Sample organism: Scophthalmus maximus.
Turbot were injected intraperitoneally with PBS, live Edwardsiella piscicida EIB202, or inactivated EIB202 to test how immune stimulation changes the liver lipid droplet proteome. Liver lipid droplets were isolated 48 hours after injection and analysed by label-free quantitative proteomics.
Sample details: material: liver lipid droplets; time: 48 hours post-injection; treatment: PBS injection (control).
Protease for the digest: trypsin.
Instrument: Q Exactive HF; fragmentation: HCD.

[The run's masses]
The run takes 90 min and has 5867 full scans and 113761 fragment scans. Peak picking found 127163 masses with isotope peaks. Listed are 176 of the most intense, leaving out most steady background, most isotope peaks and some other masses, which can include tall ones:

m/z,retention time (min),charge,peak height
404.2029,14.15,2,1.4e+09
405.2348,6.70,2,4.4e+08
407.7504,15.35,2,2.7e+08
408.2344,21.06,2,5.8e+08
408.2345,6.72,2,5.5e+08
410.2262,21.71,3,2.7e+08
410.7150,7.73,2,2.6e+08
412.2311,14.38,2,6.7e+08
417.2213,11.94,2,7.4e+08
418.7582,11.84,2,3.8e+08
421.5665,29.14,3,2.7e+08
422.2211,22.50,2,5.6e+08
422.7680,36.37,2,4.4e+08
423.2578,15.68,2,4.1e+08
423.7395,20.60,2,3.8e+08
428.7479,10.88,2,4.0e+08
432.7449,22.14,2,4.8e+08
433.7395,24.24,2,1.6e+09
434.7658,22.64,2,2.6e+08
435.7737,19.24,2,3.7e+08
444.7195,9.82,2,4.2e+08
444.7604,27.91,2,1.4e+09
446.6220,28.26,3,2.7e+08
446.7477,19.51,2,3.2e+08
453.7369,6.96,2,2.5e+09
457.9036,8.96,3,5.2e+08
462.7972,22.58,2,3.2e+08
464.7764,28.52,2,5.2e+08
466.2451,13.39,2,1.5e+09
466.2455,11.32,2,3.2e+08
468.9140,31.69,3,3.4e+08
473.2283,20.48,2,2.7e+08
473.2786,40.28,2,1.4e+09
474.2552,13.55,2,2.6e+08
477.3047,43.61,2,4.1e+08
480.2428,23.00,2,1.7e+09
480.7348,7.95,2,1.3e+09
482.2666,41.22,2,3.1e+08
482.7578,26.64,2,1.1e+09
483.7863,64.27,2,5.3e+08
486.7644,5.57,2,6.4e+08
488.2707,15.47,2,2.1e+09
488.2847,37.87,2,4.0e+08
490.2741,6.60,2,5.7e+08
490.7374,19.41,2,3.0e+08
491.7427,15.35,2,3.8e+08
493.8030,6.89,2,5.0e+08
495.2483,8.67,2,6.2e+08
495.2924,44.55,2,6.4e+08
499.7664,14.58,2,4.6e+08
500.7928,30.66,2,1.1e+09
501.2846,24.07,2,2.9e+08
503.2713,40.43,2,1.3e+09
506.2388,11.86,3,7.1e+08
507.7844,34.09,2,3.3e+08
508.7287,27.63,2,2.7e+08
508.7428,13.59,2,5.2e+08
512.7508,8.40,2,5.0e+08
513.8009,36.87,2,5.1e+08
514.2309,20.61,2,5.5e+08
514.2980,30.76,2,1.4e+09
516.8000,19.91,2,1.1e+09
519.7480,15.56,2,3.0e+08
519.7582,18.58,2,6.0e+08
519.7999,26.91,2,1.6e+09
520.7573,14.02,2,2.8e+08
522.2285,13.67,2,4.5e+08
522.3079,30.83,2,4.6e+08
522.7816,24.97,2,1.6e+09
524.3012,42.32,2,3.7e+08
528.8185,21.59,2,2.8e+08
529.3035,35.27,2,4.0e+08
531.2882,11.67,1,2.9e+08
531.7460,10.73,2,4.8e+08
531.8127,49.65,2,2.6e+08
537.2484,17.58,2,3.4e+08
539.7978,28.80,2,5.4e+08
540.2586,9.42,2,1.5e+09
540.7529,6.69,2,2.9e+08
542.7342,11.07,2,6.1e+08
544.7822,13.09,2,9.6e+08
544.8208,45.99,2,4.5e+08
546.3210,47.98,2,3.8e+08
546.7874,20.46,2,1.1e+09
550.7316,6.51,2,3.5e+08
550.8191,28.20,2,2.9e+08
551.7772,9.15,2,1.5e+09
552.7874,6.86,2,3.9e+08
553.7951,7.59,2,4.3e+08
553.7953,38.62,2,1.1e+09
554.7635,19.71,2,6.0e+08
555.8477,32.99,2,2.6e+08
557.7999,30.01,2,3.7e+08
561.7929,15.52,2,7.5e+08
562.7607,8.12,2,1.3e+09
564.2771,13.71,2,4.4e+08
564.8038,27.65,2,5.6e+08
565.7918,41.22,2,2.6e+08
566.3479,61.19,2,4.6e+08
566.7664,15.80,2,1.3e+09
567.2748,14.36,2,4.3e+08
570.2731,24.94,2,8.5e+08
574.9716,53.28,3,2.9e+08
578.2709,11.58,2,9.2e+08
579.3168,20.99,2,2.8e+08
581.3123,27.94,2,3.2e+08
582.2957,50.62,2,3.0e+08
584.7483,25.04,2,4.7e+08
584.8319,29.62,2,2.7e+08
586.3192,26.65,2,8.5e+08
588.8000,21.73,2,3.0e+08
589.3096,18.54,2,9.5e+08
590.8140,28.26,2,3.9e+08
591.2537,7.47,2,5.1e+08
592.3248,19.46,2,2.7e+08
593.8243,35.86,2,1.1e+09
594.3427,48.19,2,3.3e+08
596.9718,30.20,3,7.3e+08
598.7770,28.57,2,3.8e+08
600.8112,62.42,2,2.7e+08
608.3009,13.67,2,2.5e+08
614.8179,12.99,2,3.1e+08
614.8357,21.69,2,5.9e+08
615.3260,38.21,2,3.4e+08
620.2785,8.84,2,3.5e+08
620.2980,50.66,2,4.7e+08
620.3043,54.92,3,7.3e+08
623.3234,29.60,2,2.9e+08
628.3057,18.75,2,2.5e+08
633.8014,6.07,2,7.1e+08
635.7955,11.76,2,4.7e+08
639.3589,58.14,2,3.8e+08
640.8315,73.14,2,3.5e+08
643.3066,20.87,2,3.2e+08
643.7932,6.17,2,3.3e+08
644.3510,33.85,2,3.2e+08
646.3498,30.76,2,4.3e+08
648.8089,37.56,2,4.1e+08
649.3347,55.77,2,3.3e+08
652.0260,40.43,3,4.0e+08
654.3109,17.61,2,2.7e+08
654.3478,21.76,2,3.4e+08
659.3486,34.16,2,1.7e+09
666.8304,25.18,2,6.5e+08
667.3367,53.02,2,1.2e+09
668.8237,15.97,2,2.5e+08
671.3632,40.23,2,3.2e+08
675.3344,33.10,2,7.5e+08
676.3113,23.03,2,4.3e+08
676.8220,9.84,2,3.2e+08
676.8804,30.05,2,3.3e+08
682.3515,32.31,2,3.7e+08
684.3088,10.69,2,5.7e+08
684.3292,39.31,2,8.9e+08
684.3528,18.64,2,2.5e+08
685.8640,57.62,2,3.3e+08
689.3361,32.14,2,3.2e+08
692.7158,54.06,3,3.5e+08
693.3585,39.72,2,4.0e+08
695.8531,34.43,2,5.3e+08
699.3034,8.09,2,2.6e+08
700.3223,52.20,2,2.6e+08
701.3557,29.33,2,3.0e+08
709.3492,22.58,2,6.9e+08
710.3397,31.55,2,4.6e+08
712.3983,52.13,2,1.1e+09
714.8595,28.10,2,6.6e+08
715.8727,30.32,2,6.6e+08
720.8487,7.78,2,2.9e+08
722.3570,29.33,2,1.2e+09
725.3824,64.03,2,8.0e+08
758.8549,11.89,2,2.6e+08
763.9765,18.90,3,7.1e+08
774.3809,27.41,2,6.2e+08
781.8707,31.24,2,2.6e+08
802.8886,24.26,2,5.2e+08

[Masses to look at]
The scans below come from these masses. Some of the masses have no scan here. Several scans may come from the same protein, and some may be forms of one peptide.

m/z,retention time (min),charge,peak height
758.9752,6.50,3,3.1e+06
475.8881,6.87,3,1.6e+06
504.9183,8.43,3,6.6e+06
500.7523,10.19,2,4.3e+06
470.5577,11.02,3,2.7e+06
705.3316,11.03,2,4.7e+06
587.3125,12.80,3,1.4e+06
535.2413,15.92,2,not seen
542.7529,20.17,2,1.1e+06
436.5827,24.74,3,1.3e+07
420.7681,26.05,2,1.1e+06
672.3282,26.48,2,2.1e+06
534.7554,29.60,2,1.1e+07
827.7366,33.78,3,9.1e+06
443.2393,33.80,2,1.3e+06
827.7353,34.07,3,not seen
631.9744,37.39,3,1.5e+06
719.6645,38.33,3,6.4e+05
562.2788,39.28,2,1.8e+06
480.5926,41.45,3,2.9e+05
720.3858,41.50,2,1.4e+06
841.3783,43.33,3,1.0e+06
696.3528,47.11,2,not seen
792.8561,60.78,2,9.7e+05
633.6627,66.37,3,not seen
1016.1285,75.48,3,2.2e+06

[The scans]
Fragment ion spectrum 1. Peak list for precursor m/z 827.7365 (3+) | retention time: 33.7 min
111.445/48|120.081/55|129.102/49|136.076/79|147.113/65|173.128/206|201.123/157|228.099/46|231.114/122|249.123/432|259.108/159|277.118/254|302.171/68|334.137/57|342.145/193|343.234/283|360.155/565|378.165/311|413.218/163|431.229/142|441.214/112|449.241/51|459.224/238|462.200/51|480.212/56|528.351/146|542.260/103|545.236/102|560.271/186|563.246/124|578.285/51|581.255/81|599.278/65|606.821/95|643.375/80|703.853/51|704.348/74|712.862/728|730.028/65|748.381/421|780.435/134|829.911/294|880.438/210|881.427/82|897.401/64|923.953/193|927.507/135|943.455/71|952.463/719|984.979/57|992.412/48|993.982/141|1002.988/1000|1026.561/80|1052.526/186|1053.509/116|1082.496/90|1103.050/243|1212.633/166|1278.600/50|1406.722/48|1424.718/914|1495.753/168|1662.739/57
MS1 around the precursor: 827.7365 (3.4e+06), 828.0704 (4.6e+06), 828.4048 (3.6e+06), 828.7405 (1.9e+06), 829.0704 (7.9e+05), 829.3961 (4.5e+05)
Assigned peaks: y1 (147.113); y3 (343.234); y5 (528.351); y6 (643.375); y7 (780.435); y8 (927.507); y11 (1212.633); y11++ (606.821); y13 (1424.718); y13++ (712.862); y14 (1495.753); y14++ (748.381); y15++ (829.911); y16++ (880.438); y17++ (923.953); y18++ (952.463); y19++ (1002.988); y20++ (1052.526); y21++ (1103.050); b2 (277.118); b3 (378.165); b5 (578.285); y1-H2O (129.102); y13-H2O++ (703.853); y13-NH3++ (704.348); y18-H2O++ (943.455); y19-H2O++ (993.982); b2-H2O (259.108); b3-H2O (360.155); b4-H2O (459.224); b5-H2O (560.271); a2 (249.123); int TV-CO (173.128); int TV (201.123); int TVT (302.171); int FTVT (449.241); imm F (120.081); imm Y (136.076)
Suggested sequence: EFTVTGSTYAPDGEVFHDGKPVK
Probability correct: 99%
Source protein: Calcium-transporting ATPase (SMAX5B_015162, A0A2U9CER1)

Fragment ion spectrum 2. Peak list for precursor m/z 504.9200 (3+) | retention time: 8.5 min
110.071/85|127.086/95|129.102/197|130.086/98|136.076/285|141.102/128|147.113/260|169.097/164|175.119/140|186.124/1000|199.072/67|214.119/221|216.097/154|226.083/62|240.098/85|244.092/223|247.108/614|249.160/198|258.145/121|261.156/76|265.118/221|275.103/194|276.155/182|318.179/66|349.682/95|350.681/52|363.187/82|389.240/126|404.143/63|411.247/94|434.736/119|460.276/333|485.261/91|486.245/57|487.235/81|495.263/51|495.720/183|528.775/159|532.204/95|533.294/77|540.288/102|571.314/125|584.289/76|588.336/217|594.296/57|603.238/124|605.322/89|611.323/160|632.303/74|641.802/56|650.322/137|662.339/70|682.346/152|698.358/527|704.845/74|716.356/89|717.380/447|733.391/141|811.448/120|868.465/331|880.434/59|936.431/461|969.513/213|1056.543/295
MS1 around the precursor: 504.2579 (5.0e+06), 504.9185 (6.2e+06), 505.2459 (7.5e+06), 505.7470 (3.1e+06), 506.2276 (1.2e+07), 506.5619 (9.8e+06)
Assigned peaks: y1 (175.119); y3 (411.247); y4 (540.288); y5 (611.323); y6 (698.358); y6++ (349.682); y7 (811.448); y8 (868.465); y8++ (434.736); y9 (969.513); y9++ (485.261); y10 (1056.543); y10++ (528.775); y12++ (650.322); b2 (214.119); y5-NH3 (594.296); y11-H2O++ (584.289); y12-NH3++ (641.802); a2 (186.124); int GLS (258.145); imm H (110.071)
Suggested sequence: NVNESTGLSAEHVR
Probability correct: 99%
Source protein: Calcium-transporting ATPase (SMAX5B_015162, A0A2U9CER1)

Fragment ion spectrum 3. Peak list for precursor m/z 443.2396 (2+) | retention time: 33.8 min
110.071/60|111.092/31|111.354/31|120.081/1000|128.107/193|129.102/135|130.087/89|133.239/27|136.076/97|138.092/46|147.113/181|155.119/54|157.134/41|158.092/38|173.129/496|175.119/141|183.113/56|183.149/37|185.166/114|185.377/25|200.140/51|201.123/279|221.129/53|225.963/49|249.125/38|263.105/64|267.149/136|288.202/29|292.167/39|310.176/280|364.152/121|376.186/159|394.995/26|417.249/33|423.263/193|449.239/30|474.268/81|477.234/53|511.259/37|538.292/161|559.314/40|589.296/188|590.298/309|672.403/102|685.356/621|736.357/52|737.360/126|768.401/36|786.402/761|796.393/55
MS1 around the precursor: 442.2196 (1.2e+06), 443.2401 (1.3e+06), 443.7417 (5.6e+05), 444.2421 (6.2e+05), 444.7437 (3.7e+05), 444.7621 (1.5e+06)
Assigned peaks: y1 (147.113); y2 (310.176); y3 (423.263); y4 (538.292); y5 (685.356); y6 (786.402); b2 (201.123); y1-H2O (129.102); y1-NH3 (130.087); y2-H2O (292.167); b2-H2O (183.113); a2 (173.129); int TF-CO (221.129); int TF (249.125); int FD (263.105); int TFD (364.152); int FDL (376.186); int TFDL (477.234); imm F (120.081); imm Y (136.076)
Suggested sequence: VTFDLYK
Probability correct: 99%
Source protein: Cell death inducing DFFA like effector b (cideb, A0A8D2ZXY4)

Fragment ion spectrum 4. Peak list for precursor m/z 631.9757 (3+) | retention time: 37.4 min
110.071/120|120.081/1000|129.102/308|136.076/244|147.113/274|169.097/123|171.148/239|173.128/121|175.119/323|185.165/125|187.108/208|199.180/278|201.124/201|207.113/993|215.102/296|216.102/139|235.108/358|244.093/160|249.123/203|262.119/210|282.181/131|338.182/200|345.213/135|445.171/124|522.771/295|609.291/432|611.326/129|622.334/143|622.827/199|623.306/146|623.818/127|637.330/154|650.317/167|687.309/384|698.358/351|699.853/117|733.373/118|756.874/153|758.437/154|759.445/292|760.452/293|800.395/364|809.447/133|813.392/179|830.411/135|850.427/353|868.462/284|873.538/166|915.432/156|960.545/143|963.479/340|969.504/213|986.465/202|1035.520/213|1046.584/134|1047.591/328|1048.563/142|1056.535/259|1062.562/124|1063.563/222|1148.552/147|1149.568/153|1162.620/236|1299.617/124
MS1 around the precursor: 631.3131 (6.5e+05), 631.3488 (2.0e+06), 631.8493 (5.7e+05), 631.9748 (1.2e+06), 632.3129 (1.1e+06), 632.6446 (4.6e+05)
Against scan 2, the neutral mass is about 381.17 Da heavier. Shared peaks include scan 2's y1, y5, y6, y8, y9, y10 and y12++.
Assigned peaks: y1 (175.119); y5 (611.326); y6 (698.358); y8 (868.462); y9 (969.504); y10 (1056.535); y12 (1299.617); y12++ (650.317); y13++ (699.853); y14++ (756.874); y15++ (830.411); b2 (235.108); a2 (207.113); imm H (110.071); imm F (120.081)
Suggested sequence: SFFNVNESTGLSAEHVR
Probability correct: 99%
Source protein: Calcium-transporting ATPase (SMAX5B_015162, A0A2U9CER1)

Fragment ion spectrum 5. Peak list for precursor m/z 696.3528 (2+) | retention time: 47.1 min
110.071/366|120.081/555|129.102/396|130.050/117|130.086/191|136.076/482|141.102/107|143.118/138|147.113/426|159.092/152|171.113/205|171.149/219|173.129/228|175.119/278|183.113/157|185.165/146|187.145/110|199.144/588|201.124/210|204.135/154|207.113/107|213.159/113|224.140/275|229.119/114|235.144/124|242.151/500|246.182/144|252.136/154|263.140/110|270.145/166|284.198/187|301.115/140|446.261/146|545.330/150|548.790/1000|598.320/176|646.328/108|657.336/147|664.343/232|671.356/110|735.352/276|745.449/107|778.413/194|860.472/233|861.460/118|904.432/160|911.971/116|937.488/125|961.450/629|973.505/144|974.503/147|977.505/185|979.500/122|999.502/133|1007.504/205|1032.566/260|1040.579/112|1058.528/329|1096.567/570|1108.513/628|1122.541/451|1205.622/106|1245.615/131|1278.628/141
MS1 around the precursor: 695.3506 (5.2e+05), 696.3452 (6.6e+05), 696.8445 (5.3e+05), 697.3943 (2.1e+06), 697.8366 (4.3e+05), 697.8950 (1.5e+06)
Assigned peaks: y1 (147.113); y2 (204.135); y8 (904.432); y9 (961.450); y10 (1108.513); y12 (1278.628); b2 (171.113); b3 (284.198); b12 (1245.615); y1-H2O (129.102); y1-NH3 (130.086); a2 (143.118); imm F (120.081)
Suggested sequence: IGIFGEEEDVVGK
Probability correct: 90%
Source protein: a variant or close relative of Calcium-transporting ATPase (SMAX5B_015162, A0A2U9CER1)

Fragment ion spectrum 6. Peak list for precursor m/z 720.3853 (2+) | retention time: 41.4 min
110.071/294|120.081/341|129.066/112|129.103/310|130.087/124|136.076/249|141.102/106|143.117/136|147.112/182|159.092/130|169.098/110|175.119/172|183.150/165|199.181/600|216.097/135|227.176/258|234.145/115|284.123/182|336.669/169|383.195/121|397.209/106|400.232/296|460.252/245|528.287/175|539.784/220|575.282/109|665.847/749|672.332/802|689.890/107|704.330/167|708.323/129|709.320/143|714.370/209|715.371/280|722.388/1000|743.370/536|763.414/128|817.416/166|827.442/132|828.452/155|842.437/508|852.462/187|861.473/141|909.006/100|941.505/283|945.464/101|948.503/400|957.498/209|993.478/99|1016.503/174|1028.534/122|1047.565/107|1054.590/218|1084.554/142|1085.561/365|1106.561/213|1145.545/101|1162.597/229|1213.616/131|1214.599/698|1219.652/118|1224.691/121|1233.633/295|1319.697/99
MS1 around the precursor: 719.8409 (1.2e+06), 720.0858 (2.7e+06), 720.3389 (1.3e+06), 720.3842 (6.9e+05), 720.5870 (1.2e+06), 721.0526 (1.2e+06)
Assigned peaks: y1 (175.119); y3 (400.232); y4 (528.287); y5 (714.370); y9 (1084.554); b2 (227.176); a2 (199.181); imm W (159.092)
Suggested sequence: IIEGAELWQPQR
Probability correct: 90%
Source protein: Cell death inducing DFFA like effector b (cideb, A0A8D2ZXY4)

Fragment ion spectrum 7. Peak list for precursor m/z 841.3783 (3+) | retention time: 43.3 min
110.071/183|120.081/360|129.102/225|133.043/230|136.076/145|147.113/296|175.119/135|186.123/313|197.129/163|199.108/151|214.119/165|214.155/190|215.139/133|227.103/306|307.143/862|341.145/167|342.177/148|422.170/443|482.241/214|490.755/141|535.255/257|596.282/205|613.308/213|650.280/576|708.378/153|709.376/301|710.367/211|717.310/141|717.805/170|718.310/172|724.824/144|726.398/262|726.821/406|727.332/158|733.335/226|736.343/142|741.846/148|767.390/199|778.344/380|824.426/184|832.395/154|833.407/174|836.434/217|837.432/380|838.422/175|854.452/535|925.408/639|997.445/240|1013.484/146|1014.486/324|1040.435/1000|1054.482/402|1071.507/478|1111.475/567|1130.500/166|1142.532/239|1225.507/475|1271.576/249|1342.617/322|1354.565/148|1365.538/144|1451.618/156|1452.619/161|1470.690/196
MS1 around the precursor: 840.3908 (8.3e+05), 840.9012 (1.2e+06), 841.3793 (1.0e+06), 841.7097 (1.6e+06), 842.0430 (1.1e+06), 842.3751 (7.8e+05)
Assigned peaks: y1 (147.113); y2 (307.143); y3 (422.170); y4 (535.255); y5 (650.280); y6 (778.344); y7 (925.408); y8 (1040.435); y9 (1111.475); y10 (1225.507); y11 (1354.565); y12 (1451.618); b5 (613.308); b6 (726.398); b7 (854.452); b8 (1014.486); b9 (1071.507); b13++ (741.846); y1-H2O (129.102); y12-H2O++ (717.310); y12-NH3++ (717.805); b5-NH3 (596.282); b6-H2O (708.378); b6-NH3 (709.376); b7-H2O (836.434); b7-NH3 (837.432); b8-NH3 (997.445); b9-NH3 (1054.482); b13-NH3++ (733.335); a2 (214.155); int PE-CO (199.108); int PE (227.103); int PEN (341.145); imm H (110.071); imm F (120.081); imm C(cam) (133.043); y12-NH3++ isotope (718.310); y12 isotope (1452.619)
Suggested sequence: QLSHFLQC[+57.0215]GPENADFQDLDC[+57.0215]K
Probability correct: 99%
Source protein: Calcium-transporting ATPase (SMAX5B_015162, A0A2U9CER1)

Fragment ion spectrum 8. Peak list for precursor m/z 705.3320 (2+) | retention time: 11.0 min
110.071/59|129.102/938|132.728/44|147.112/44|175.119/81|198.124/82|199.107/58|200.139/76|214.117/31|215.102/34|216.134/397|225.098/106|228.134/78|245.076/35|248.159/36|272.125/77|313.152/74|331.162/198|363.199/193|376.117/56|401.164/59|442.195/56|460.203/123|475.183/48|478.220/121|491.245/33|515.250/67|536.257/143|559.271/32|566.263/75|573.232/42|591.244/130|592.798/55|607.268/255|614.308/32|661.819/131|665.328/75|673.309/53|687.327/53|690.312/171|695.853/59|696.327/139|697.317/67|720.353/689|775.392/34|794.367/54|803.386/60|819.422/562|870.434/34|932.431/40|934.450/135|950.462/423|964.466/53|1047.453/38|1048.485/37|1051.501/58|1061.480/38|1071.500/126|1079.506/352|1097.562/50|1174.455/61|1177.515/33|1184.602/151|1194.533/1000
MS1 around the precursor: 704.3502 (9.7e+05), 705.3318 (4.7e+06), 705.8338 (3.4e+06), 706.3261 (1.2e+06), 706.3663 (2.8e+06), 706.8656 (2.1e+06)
Assigned peaks: y1 (175.119); y3 (363.199); y4 (478.220); y5 (607.268); y6 (720.353); y7 (819.422); y8 (950.462); y9 (1079.506); y10 (1194.533); y11++ (661.819); b2 (216.134); b3 (331.162); b4 (460.203); b5 (591.244); b6 (690.312); b8 (932.431); y10-NH3 (1177.515); b2-H2O (198.124); b2-NH3 (199.107); b3-H2O (313.152); b4-H2O (442.195); b5-H2O (573.232); parent-H2O++ (696.327); int DE (245.076); int DEM (376.117); int DEMV (475.183)
Suggested sequence: SKDEMVLEDSTR
Probability correct: 99%
Source protein: Calcium-transporting ATPase (SMAX5B_015162, A0A2U9CER1)

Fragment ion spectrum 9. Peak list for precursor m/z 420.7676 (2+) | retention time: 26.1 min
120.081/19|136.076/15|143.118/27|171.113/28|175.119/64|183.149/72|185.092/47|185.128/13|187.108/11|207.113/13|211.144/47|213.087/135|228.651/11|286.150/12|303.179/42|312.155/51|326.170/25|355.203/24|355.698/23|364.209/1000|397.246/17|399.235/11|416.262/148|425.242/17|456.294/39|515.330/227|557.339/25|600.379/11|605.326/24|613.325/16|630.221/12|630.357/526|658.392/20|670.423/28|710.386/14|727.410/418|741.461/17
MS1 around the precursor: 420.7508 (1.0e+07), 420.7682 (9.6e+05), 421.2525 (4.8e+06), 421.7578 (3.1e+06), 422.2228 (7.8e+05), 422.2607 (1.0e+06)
Assigned peaks: y1 (175.119); y4 (456.294); y4++ (228.651); y5 (557.339); y6 (670.423); y7 (741.461); b2 (171.113); a2 (143.118)
Suggested sequence: VALTPALR
Probability correct: 85%
Source protein: a variant or close relative of Calcium-transporting ATPase (SMAX5B_015162, A0A2U9CER1)
Probably mixed in: LPDVLQR, 2+, precursor 420.75. Ions: b2 (211.144); y2 (303.179); b3 (326.170); y3 (416.262); b4 (425.242); y4 (515.330); y5 (630.357); y6 (727.410)

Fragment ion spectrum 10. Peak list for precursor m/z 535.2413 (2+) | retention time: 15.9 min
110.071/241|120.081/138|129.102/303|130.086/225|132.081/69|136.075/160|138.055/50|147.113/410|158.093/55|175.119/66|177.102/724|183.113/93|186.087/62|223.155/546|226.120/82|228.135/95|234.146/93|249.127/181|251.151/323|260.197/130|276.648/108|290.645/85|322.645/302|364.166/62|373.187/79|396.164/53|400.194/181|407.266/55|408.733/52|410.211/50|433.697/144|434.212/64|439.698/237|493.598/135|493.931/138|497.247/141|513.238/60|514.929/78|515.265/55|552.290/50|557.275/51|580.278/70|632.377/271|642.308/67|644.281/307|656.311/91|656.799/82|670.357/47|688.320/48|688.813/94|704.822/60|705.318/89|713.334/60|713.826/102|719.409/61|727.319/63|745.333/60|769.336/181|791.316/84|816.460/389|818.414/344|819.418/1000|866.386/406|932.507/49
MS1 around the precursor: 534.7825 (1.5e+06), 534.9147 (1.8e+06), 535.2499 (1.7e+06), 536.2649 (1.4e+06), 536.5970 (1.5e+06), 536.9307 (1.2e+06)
Assigned peaks: no assignments
Suggested sequence: unknown

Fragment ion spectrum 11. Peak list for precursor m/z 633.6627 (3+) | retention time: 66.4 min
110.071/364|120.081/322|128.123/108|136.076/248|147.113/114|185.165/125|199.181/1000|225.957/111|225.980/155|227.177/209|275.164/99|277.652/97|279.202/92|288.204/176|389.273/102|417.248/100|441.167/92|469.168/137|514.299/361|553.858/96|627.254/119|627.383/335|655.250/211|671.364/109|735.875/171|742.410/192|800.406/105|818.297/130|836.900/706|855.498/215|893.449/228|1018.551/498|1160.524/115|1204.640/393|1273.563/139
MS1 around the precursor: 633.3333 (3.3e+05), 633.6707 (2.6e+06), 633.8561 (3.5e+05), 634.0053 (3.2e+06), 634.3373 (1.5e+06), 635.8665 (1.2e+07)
Assigned peaks: y2 (288.204); y3 (417.248); y4 (514.299); y5 (627.383); y6 (742.410); y7 (855.498); y8 (1018.551); y9 (1204.640); y10++ (671.364); y11++ (735.875); y13++ (836.900); y14++ (893.449); b2 (227.177); a2 (199.181); int SDEH (469.168); imm H (110.071); imm Y (136.076)
Suggested sequence: IISDEHWYLDLPELR
Probability correct: 99%
Source protein: M-phase phosphoprotein 6 (F2P81_006646, A0A6A4T8Q4)

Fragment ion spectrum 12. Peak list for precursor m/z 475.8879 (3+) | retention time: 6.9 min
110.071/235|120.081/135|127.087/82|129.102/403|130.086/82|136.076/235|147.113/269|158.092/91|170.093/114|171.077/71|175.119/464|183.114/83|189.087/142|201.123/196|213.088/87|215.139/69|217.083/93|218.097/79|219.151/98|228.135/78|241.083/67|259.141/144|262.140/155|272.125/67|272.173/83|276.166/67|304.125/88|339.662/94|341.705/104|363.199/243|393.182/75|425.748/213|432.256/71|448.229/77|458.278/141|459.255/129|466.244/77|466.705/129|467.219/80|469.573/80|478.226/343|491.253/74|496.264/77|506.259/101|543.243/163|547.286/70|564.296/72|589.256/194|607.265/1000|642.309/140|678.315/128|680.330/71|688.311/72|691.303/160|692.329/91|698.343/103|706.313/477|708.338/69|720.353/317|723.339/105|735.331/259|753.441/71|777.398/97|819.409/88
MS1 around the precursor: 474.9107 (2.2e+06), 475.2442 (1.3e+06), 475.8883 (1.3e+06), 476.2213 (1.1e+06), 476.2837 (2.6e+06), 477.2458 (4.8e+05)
Relative to scan 8, this peptide measures about 15.99 Da heavier. Shared peaks include scan 8's y1, y3, y4, y5, y6 and y7. Moved by the same mass: scan 8's b6 to 706.313.
Assigned peaks: y1 (175.119); y2 (276.166); y3 (363.199); y4 (478.226); y5 (607.265); y6 (720.353); y7 (819.409); b5++ (304.125); b6 (706.313); y1-NH3 (158.092); y2-NH3 (259.141); y5-H2O (589.256); b5-CH4SO (543.243); b6-CH4SO (642.309); a6 (678.315)
Suggested sequence: SKDEM[+15.9949]VLEDSTR
Probability correct: 98%
Source protein: Calcium-transporting ATPase (SMAX5B_015162, A0A2U9CER1)

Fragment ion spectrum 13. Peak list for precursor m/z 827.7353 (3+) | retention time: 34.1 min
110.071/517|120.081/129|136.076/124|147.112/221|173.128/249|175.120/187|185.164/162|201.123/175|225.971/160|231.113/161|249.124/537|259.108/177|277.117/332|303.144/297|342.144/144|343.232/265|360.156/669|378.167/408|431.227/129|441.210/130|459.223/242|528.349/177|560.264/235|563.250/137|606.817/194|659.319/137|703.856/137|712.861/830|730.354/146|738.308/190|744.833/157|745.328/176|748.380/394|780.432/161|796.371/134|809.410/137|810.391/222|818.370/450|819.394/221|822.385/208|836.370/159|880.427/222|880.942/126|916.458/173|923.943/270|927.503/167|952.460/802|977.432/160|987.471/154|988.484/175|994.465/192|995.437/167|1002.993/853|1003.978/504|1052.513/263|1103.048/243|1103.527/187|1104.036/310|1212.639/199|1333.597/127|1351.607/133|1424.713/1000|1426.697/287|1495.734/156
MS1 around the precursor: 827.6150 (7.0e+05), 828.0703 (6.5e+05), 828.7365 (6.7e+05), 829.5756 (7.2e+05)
The same precursor as scan 1 and at about the same time. The peaks in common include scan 1's y14, y14++, y16++, y17++, y18++, y19++, y20++ and y21++.
Assigned peaks: y1 (147.112); y3 (343.232); y5 (528.349); y7 (780.432); y8 (927.503); y11 (1212.639); y11++ (606.817); y13 (1424.713); y13++ (712.861); y14 (1495.734); y14++ (748.380); y16++ (880.427); y17++ (923.943); y18++ (952.460); y19++ (1002.993); y20++ (1052.513); y21++ (1103.048); b2 (277.117); b3 (378.167); b18++ (977.432); y13-H2O++ (703.856); y19-NH3++ (994.465); b2-H2O (259.108); b3-H2O (360.156); b4-H2O (459.223); b5-H2O (560.264); a2 (249.124); int TV-CO (173.128); int TV (201.123); imm H (110.071); imm F (120.081); imm Y (136.076)
Suggested sequence: EFTVTGSTYAPDGEVFHDGKPVK
Probability correct: 99%
Source protein: Calcium-transporting ATPase (SMAX5B_015162, A0A2U9CER1)

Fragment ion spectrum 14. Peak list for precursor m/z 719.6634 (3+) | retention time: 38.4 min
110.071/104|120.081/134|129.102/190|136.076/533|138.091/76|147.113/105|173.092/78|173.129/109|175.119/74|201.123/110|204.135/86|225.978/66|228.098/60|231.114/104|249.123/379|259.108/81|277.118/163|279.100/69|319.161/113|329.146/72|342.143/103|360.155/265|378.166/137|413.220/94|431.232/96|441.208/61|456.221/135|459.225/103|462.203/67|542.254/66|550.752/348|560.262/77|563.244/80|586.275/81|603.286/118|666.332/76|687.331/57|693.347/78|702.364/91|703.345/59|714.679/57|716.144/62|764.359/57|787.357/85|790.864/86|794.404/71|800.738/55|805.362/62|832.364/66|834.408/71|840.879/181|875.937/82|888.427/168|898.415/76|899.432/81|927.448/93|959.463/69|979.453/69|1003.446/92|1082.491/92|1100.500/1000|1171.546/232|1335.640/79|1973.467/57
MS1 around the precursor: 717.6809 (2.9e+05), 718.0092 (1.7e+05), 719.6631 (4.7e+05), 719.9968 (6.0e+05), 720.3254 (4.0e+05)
Compared with scan 13, the neutral mass is about 324.22 Da lighter. The peaks in common include scan 13's b2, b3 and y1. Shifted by that mass: that scan's y5 to 204.135 (y2 here), y7 to 456.221 (y4 here), y8 to 603.286 (y5 here), y11 to 888.427 (y8 here), y13 to 1100.500 (y10 here).
Assigned peaks: y1 (147.113); y2 (204.135); y3 (319.161); y4 (456.221); y5 (603.286); y6 (702.364); y8 (888.427); y9 (1003.446); y10 (1100.500); y10++ (550.752); y11 (1171.546); y11++ (586.275); y16++ (840.879); b2 (277.118); b3 (378.166); y1-H2O (129.102); y10-H2O (1082.491); y16-NH3++ (832.364); b2-H2O (259.108); b3-H2O (360.155); b4-H2O (459.225); a2 (249.123); int TV-CO (173.129); int TV (201.123); imm H (110.071); imm F (120.081); imm Y (136.076)
Suggested sequence: EFTVTGSTYAPDGEVFHDGK
Probability correct: 99%
Source protein: Calcium-transporting ATPase (SMAX5B_015162, A0A2U9CER1)

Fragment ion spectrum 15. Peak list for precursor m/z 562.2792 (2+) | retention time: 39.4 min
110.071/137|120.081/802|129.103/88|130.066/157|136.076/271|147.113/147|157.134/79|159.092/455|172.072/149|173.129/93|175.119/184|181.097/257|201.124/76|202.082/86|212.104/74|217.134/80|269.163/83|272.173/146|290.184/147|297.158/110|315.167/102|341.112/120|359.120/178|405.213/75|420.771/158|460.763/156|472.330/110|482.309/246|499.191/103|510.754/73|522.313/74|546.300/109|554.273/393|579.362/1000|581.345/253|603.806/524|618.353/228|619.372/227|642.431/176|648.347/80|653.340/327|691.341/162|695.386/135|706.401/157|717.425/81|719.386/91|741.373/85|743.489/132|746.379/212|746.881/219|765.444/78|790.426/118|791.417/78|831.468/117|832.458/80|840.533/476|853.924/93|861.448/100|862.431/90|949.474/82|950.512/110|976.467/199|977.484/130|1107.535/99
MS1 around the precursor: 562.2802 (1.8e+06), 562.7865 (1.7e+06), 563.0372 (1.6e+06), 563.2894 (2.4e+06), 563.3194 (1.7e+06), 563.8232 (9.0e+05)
Assigned peaks: no assignments
Suggested sequence: unknown

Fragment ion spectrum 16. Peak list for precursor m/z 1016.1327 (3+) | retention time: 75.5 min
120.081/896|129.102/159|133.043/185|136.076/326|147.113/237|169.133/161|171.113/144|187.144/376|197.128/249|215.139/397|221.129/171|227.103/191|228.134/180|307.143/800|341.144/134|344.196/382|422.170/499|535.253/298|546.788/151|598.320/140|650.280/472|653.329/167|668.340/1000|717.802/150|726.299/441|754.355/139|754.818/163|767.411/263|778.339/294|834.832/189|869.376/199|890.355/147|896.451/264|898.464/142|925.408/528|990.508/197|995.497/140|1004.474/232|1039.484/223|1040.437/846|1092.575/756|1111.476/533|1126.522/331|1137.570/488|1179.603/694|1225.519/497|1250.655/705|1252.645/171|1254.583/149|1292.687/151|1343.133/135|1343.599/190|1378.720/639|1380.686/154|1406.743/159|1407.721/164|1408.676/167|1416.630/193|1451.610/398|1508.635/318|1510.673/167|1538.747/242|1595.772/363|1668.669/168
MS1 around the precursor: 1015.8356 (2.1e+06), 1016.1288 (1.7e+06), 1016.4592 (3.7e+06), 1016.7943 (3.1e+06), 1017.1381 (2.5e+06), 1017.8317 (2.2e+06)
Compared with scan 7, the neutral mass is about 524.26 Da heavier. The peaks in common include scan 7's y4, y5, y6, y7, y8, y9, y10 and y12. Shifted by that mass: that scan's b5 to 1137.570 (b9 here), b6 to 1250.655 (b10 here), b7 to 1378.720 (b11 here), b8 to 1538.747 (b12 here), b9 to 1595.772 (b13 here).
Assigned peaks: y1 (147.113); y2 (307.143); y3 (422.170); y4 (535.253); y5 (650.280); y6 (778.339); y7 (925.408); y8 (1040.437); y9 (1111.476); y10 (1225.519); y12 (1451.610); y13 (1508.635); y13++ (754.818); y14 (1668.669); y14++ (834.832); y23++ (1416.630); b2 (215.139); b5 (653.329); b8 (990.508); b9 (1137.570); b10 (1250.655); b11 (1378.720); b12 (1538.747); b13 (1595.772); y1-H2O (129.102); y12-NH3++ (717.802); y15-NH3++ (890.355); b2-H2O (197.128); b3-H2O (344.196); a2 (187.144); int PE (227.103); int PEN (341.144); imm F (120.081); imm C(cam) (133.043); imm Y (136.076)
Suggested sequence: ITFYQLSHFLQC[+57.0215]GPENADFQDLDC[+57.0215]K
Probability correct: 99%
Source protein: Calcium-transporting ATPase (SMAX5B_015162, A0A2U9CER1)
Probably mixed in: VAANLEAGTC[+57.0215]FINNYNISPVEVPFGGYK, 3+, precursor 1015.51. Ions: b2 (171.113); b6 (598.320); y6 (668.340); y7 (767.411); y8 (896.451); y10 (1092.575); y11 (1179.603); y12 (1292.687)

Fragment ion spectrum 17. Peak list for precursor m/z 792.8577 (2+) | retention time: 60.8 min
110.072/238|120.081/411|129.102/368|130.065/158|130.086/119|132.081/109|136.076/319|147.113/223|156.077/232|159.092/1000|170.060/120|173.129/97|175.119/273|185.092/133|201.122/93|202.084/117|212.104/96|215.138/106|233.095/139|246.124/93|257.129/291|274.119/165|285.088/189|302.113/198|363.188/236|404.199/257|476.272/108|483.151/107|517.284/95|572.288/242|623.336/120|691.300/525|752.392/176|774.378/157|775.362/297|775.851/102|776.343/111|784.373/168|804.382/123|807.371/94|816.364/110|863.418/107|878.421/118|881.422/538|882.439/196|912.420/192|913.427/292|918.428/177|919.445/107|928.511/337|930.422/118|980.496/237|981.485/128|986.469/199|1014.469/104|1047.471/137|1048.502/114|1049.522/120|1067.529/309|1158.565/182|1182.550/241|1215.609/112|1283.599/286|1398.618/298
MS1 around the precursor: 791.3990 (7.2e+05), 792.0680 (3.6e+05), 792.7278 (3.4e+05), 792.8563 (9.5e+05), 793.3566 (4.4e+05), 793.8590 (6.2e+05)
Assigned peaks: y1 (147.113); y3 (363.188); y4 (476.272); y5 (623.336); y6 (752.392); y7 (881.422); y8 (980.496); y9 (1067.529); y10 (1182.550); y11 (1283.599); y12 (1398.618); b2 (302.113); y1-H2O (129.102); y1-NH3 (130.086); y7-H2O (863.418); y9-H2O (1049.522); y12-NH3++ (691.300); b2-NH3 (285.088); a2 (274.119); int LS-CO (173.129); int LS (201.122); imm F (120.081); imm W (159.092)
Suggested sequence: WN[+0.9840]TDSVEEFLSEK
Probability correct: 99%
Source protein: Selenoprotein F (SMAX5B_005749, A0A2U9BLN7)

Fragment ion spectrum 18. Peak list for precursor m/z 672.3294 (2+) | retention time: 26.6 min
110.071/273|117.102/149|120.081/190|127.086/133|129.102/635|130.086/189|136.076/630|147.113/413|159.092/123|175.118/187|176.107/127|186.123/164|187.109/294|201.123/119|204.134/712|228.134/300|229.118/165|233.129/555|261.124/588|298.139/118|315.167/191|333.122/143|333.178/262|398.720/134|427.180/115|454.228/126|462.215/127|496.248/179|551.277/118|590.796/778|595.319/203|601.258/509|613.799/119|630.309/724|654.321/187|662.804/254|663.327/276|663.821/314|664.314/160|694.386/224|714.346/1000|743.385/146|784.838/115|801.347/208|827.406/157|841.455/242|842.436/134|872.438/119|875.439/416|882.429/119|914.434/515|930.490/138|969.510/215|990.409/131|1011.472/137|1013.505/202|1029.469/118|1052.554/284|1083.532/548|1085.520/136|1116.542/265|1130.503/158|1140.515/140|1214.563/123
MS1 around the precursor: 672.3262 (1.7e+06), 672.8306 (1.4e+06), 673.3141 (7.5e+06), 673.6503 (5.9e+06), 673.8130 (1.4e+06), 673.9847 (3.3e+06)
Assigned peaks: y1 (147.113); y2 (204.134); y3 (333.178); y4 (462.215); y6 (630.309); y7 (743.385); y8 (872.438); b5 (601.258); b6 (714.346); b8 (882.429); b9 (1011.472); b10 (1140.515); y1-H2O (129.102); y1-NH3 (130.086); y2-H2O (186.123); y2-NH3 (187.109); y3-H2O (315.167); y10-NH3 (1083.532); parent-H2O++ (663.327); parent-NH3++ (663.821); int PAE (298.139); int PAEE (427.180); imm W (159.092)
Suggested sequence: WGLN[+0.9840]ELPAEEGK
Probability correct: 90%
Source protein: a variant or close relative of Calcium-transporting ATPase (SMAX5B_015162, A0A2U9CER1)

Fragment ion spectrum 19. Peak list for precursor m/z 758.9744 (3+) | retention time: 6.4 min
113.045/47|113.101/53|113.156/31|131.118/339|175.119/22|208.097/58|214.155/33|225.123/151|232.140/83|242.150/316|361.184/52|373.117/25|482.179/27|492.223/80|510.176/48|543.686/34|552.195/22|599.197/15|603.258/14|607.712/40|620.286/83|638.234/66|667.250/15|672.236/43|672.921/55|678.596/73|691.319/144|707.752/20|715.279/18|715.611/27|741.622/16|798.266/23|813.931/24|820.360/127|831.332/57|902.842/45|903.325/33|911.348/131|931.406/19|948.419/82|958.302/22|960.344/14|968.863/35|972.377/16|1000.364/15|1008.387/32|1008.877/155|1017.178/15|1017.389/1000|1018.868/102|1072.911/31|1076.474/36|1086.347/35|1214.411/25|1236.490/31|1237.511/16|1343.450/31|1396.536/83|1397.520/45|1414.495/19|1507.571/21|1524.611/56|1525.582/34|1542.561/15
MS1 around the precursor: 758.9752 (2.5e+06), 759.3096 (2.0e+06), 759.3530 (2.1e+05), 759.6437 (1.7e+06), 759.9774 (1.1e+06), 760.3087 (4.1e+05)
Assigned peaks: y1 (175.119); y2 (232.140); y3 (361.184); y4 (492.223); y5 (620.286); y6 (691.319); y7 (820.360); y8 (948.419); y9 (1076.474); y11 (1396.536); y12 (1524.611); y13++ (831.332); y14++ (911.348); y15++ (968.863); y16++ (1017.389); y16+++ (678.596); b2 (242.150); y5-NH3 (603.258); y12-NH3 (1507.571); y14-NH3++ (902.842); y15-NH3++ (960.344); y16-H2O++ (1008.387); y16-NH3++ (1008.877); y17-NH3++ (1072.911); b2-NH3 (225.123); a2 (214.155); int PDC[+57.0215] (373.117); int PDC[+57.0215]H (510.176); int PDC[+57.0215]HQ (638.234); int PDC[+57.0215]HQC[+57.0215] (798.266)
Suggested sequence: LQPDC[+57.0215]HQC[+57.0215]C[+57.0215]QQEAQMEGR
Probability correct: 99%
Source protein: Selenoprotein F (SMAX5B_005749, A0A2U9BLN7)

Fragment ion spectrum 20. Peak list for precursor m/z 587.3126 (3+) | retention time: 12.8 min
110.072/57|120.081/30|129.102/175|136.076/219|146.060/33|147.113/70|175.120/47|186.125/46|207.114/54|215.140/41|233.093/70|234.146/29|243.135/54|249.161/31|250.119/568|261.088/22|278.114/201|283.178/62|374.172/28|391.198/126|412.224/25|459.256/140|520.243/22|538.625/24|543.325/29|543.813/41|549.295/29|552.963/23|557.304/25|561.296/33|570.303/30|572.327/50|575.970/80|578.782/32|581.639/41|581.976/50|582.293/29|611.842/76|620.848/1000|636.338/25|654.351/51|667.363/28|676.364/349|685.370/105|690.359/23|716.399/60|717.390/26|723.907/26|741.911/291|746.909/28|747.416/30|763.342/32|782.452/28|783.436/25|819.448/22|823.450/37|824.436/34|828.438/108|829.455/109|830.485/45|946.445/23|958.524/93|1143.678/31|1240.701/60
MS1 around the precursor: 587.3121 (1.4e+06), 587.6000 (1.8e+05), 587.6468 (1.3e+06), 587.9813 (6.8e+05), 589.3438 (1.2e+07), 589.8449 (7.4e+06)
Assigned peaks: y1 (147.113); y2 (234.146); y5 (459.256); y7 (716.399); y9 (958.524); y10++ (543.813); y11++ (572.327); y12 (1240.701); y12++ (620.848); y13++ (685.370); y14++ (741.911); y15++ (823.450); b2 (278.114); b3 (391.198); b4 (520.243); y1-H2O (129.102); y12-H2O++ (611.842); y13-H2O++ (676.364); b2-NH3 (261.088); b3-NH3 (374.172); b10-NH3++ (578.782); a2 (250.119); parent-NH3+++ (581.639); int GK (186.125); int LE-CO (215.140); int LE (243.135); int PGK (283.178); int PGKELE (654.351); imm Y (136.076); parent-NH3+++ isotope (581.976)
Suggested sequence: NYLEPGKELEKPAGSK
Probability correct: 99%
Source protein: Calcium-transporting ATPase (SMAX5B_015162, A0A2U9CER1)

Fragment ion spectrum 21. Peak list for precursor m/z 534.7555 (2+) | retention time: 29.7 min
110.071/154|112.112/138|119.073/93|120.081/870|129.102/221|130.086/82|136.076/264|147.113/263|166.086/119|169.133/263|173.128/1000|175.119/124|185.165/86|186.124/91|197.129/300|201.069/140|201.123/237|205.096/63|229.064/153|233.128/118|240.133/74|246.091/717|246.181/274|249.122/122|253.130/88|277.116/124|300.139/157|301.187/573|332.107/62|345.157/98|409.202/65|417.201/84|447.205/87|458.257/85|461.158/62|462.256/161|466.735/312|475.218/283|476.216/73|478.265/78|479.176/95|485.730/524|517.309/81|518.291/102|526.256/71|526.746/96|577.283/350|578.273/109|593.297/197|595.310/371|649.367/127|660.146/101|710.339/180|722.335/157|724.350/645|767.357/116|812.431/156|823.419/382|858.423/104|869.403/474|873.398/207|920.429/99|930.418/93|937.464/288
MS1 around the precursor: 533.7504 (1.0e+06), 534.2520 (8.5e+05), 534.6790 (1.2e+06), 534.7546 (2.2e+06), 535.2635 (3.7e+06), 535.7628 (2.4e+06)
Assigned peaks: y1 (147.113); y2 (246.181); y4 (462.256); y5 (577.283); y6 (724.350); y7 (823.419); y8 (937.464); b2 (246.091); b3 (345.157); y1-H2O (129.102); y1-NH3 (130.086); y8-NH3 (920.429); b2-NH3 (229.064); int DTD (332.107); int NVFD (476.216); int FDTD (479.176); imm F (120.081)
Suggested sequence: MNVFDTDVK
Probability correct: 99%
Source protein: Calcium-transporting ATPase (SMAX5B_015162, A0A2U9CER1)

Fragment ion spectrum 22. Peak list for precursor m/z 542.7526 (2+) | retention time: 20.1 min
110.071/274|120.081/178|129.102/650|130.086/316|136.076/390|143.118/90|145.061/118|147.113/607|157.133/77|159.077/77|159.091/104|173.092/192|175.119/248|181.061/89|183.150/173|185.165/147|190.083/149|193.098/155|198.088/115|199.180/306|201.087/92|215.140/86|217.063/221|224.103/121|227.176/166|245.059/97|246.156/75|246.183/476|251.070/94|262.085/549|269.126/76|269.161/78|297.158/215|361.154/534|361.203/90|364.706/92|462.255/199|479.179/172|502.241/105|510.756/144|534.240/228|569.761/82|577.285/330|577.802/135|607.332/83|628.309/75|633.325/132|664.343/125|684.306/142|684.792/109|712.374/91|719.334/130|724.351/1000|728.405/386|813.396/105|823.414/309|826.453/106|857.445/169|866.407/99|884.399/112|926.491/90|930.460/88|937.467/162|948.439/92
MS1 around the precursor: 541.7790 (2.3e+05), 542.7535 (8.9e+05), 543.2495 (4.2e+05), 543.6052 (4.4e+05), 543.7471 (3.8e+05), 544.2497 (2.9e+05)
Against scan 21, the neutral mass is about 15.99 Da heavier. Shared peaks include scan 21's y1, y2, y4, y5, y6, y7 and y8. Shifted by that mass: that scan's b2 to 262.085, b3 to 361.154.
Assigned peaks: y1 (147.113); y2 (246.183); y3 (361.203); y4 (462.255); y5 (577.285); y6 (724.351); y7 (823.414); y8 (937.467); b2 (262.085); b3 (361.154); y1-H2O (129.102); y1-NH3 (130.086); b2-CH4SO (198.088); b2-NH3 (245.059); b3-CH4SO (297.158); parent-CH4SO++ (510.756); parent-NH3++ (534.240); int FDTD (479.179); imm F (120.081)
Suggested sequence: M[+15.9949]NVFDTDVK
Probability correct: 99%
Source protein: Calcium-transporting ATPase (SMAX5B_015162, A0A2U9CER1)

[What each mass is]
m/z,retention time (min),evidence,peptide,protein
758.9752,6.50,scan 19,LQPDC[+57.0215]HQC[+57.0215]C[+57.0215]QQEAQMEGR,Selenoprotein F (A0A2U9BLN7)
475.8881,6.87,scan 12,SKDEM[+15.9949]VLEDSTR,Calcium-transporting ATPase (A0A2U9CER1)
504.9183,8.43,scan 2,NVNESTGLSAEHVR,Calcium-transporting ATPase (A0A2U9CER1)
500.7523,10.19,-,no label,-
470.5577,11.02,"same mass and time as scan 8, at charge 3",SKDEMVLEDSTR,Calcium-transporting ATPase (A0A2U9CER1)
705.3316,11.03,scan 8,SKDEMVLEDSTR,Calcium-transporting ATPase (A0A2U9CER1)
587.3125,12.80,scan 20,NYLEPGKELEKPAGSK,Calcium-transporting ATPase (A0A2U9CER1)
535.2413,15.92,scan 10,no label,-
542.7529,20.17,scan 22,M[+15.9949]NVFDTDVK,Calcium-transporting ATPase (A0A2U9CER1)
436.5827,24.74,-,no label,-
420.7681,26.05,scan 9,VALTPALR,a variant or close relative of Calcium-transporting ATPase (A0A2U9CER1)
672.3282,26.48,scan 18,WGLN[+0.9840]ELPAEEGK,a variant or close relative of Calcium-transporting ATPase (A0A2U9CER1)
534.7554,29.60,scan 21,MNVFDTDVK,Calcium-transporting ATPase (A0A2U9CER1)
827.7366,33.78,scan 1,EFTVTGSTYAPDGEVFHDGKPVK,Calcium-transporting ATPase (A0A2U9CER1)
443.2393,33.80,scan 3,VTFDLYK,cideb
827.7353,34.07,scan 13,EFTVTGSTYAPDGEVFHDGKPVK,Calcium-transporting ATPase (A0A2U9CER1)
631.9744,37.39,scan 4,SFFNVNESTGLSAEHVR,Calcium-transporting ATPase (A0A2U9CER1)
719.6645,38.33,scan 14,EFTVTGSTYAPDGEVFHDGK,Calcium-transporting ATPase (A0A2U9CER1)
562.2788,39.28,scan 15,no label,-
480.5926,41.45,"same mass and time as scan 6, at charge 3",IIEGAELWQPQR,cideb
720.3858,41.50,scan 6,IIEGAELWQPQR,cideb
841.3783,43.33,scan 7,QLSHFLQC[+57.0215]GPENADFQDLDC[+57.0215]K,Calcium-transporting ATPase (A0A2U9CER1)
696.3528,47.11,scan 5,IGIFGEEEDVVGK,a variant or close relative of Calcium-transporting ATPase (A0A2U9CER1)
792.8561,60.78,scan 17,WN[+0.9840]TDSVEEFLSEK,Selenoprotein F (A0A2U9BLN7)
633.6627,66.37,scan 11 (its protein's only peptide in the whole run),IISDEHWYLDLPELR,M-phase phosphoprotein 6 (A0A6A4T8Q4) (rests on one peptide)
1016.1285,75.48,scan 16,ITFYQLSHFLQC[+57.0215]GPENADFQDLDC[+57.0215]K,Calcium-transporting ATPase (A0A2U9CER1)

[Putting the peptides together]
- Scans 1, 2, 4, 5, 7, 8, 9, 12, 13, 14, 16, 18, 20, 21 and 22: 12 peptides of Calcium-transporting ATPase (SMAX5B_015162, A0A2U9CER1) or of its close relatives.
- Scans 3 and 6: 2 peptides of Cell death inducing DFFA like effector b (cideb, A0A8D2ZXY4). These scans cover residues 129-135 and 198-209 of its 218 residues.
- Scans 17 and 19: 2 peptides of Selenoprotein F (SMAX5B_005749, A0A2U9BLN7). These scans cover residues 54-71 and 156-168 of its 172 residues.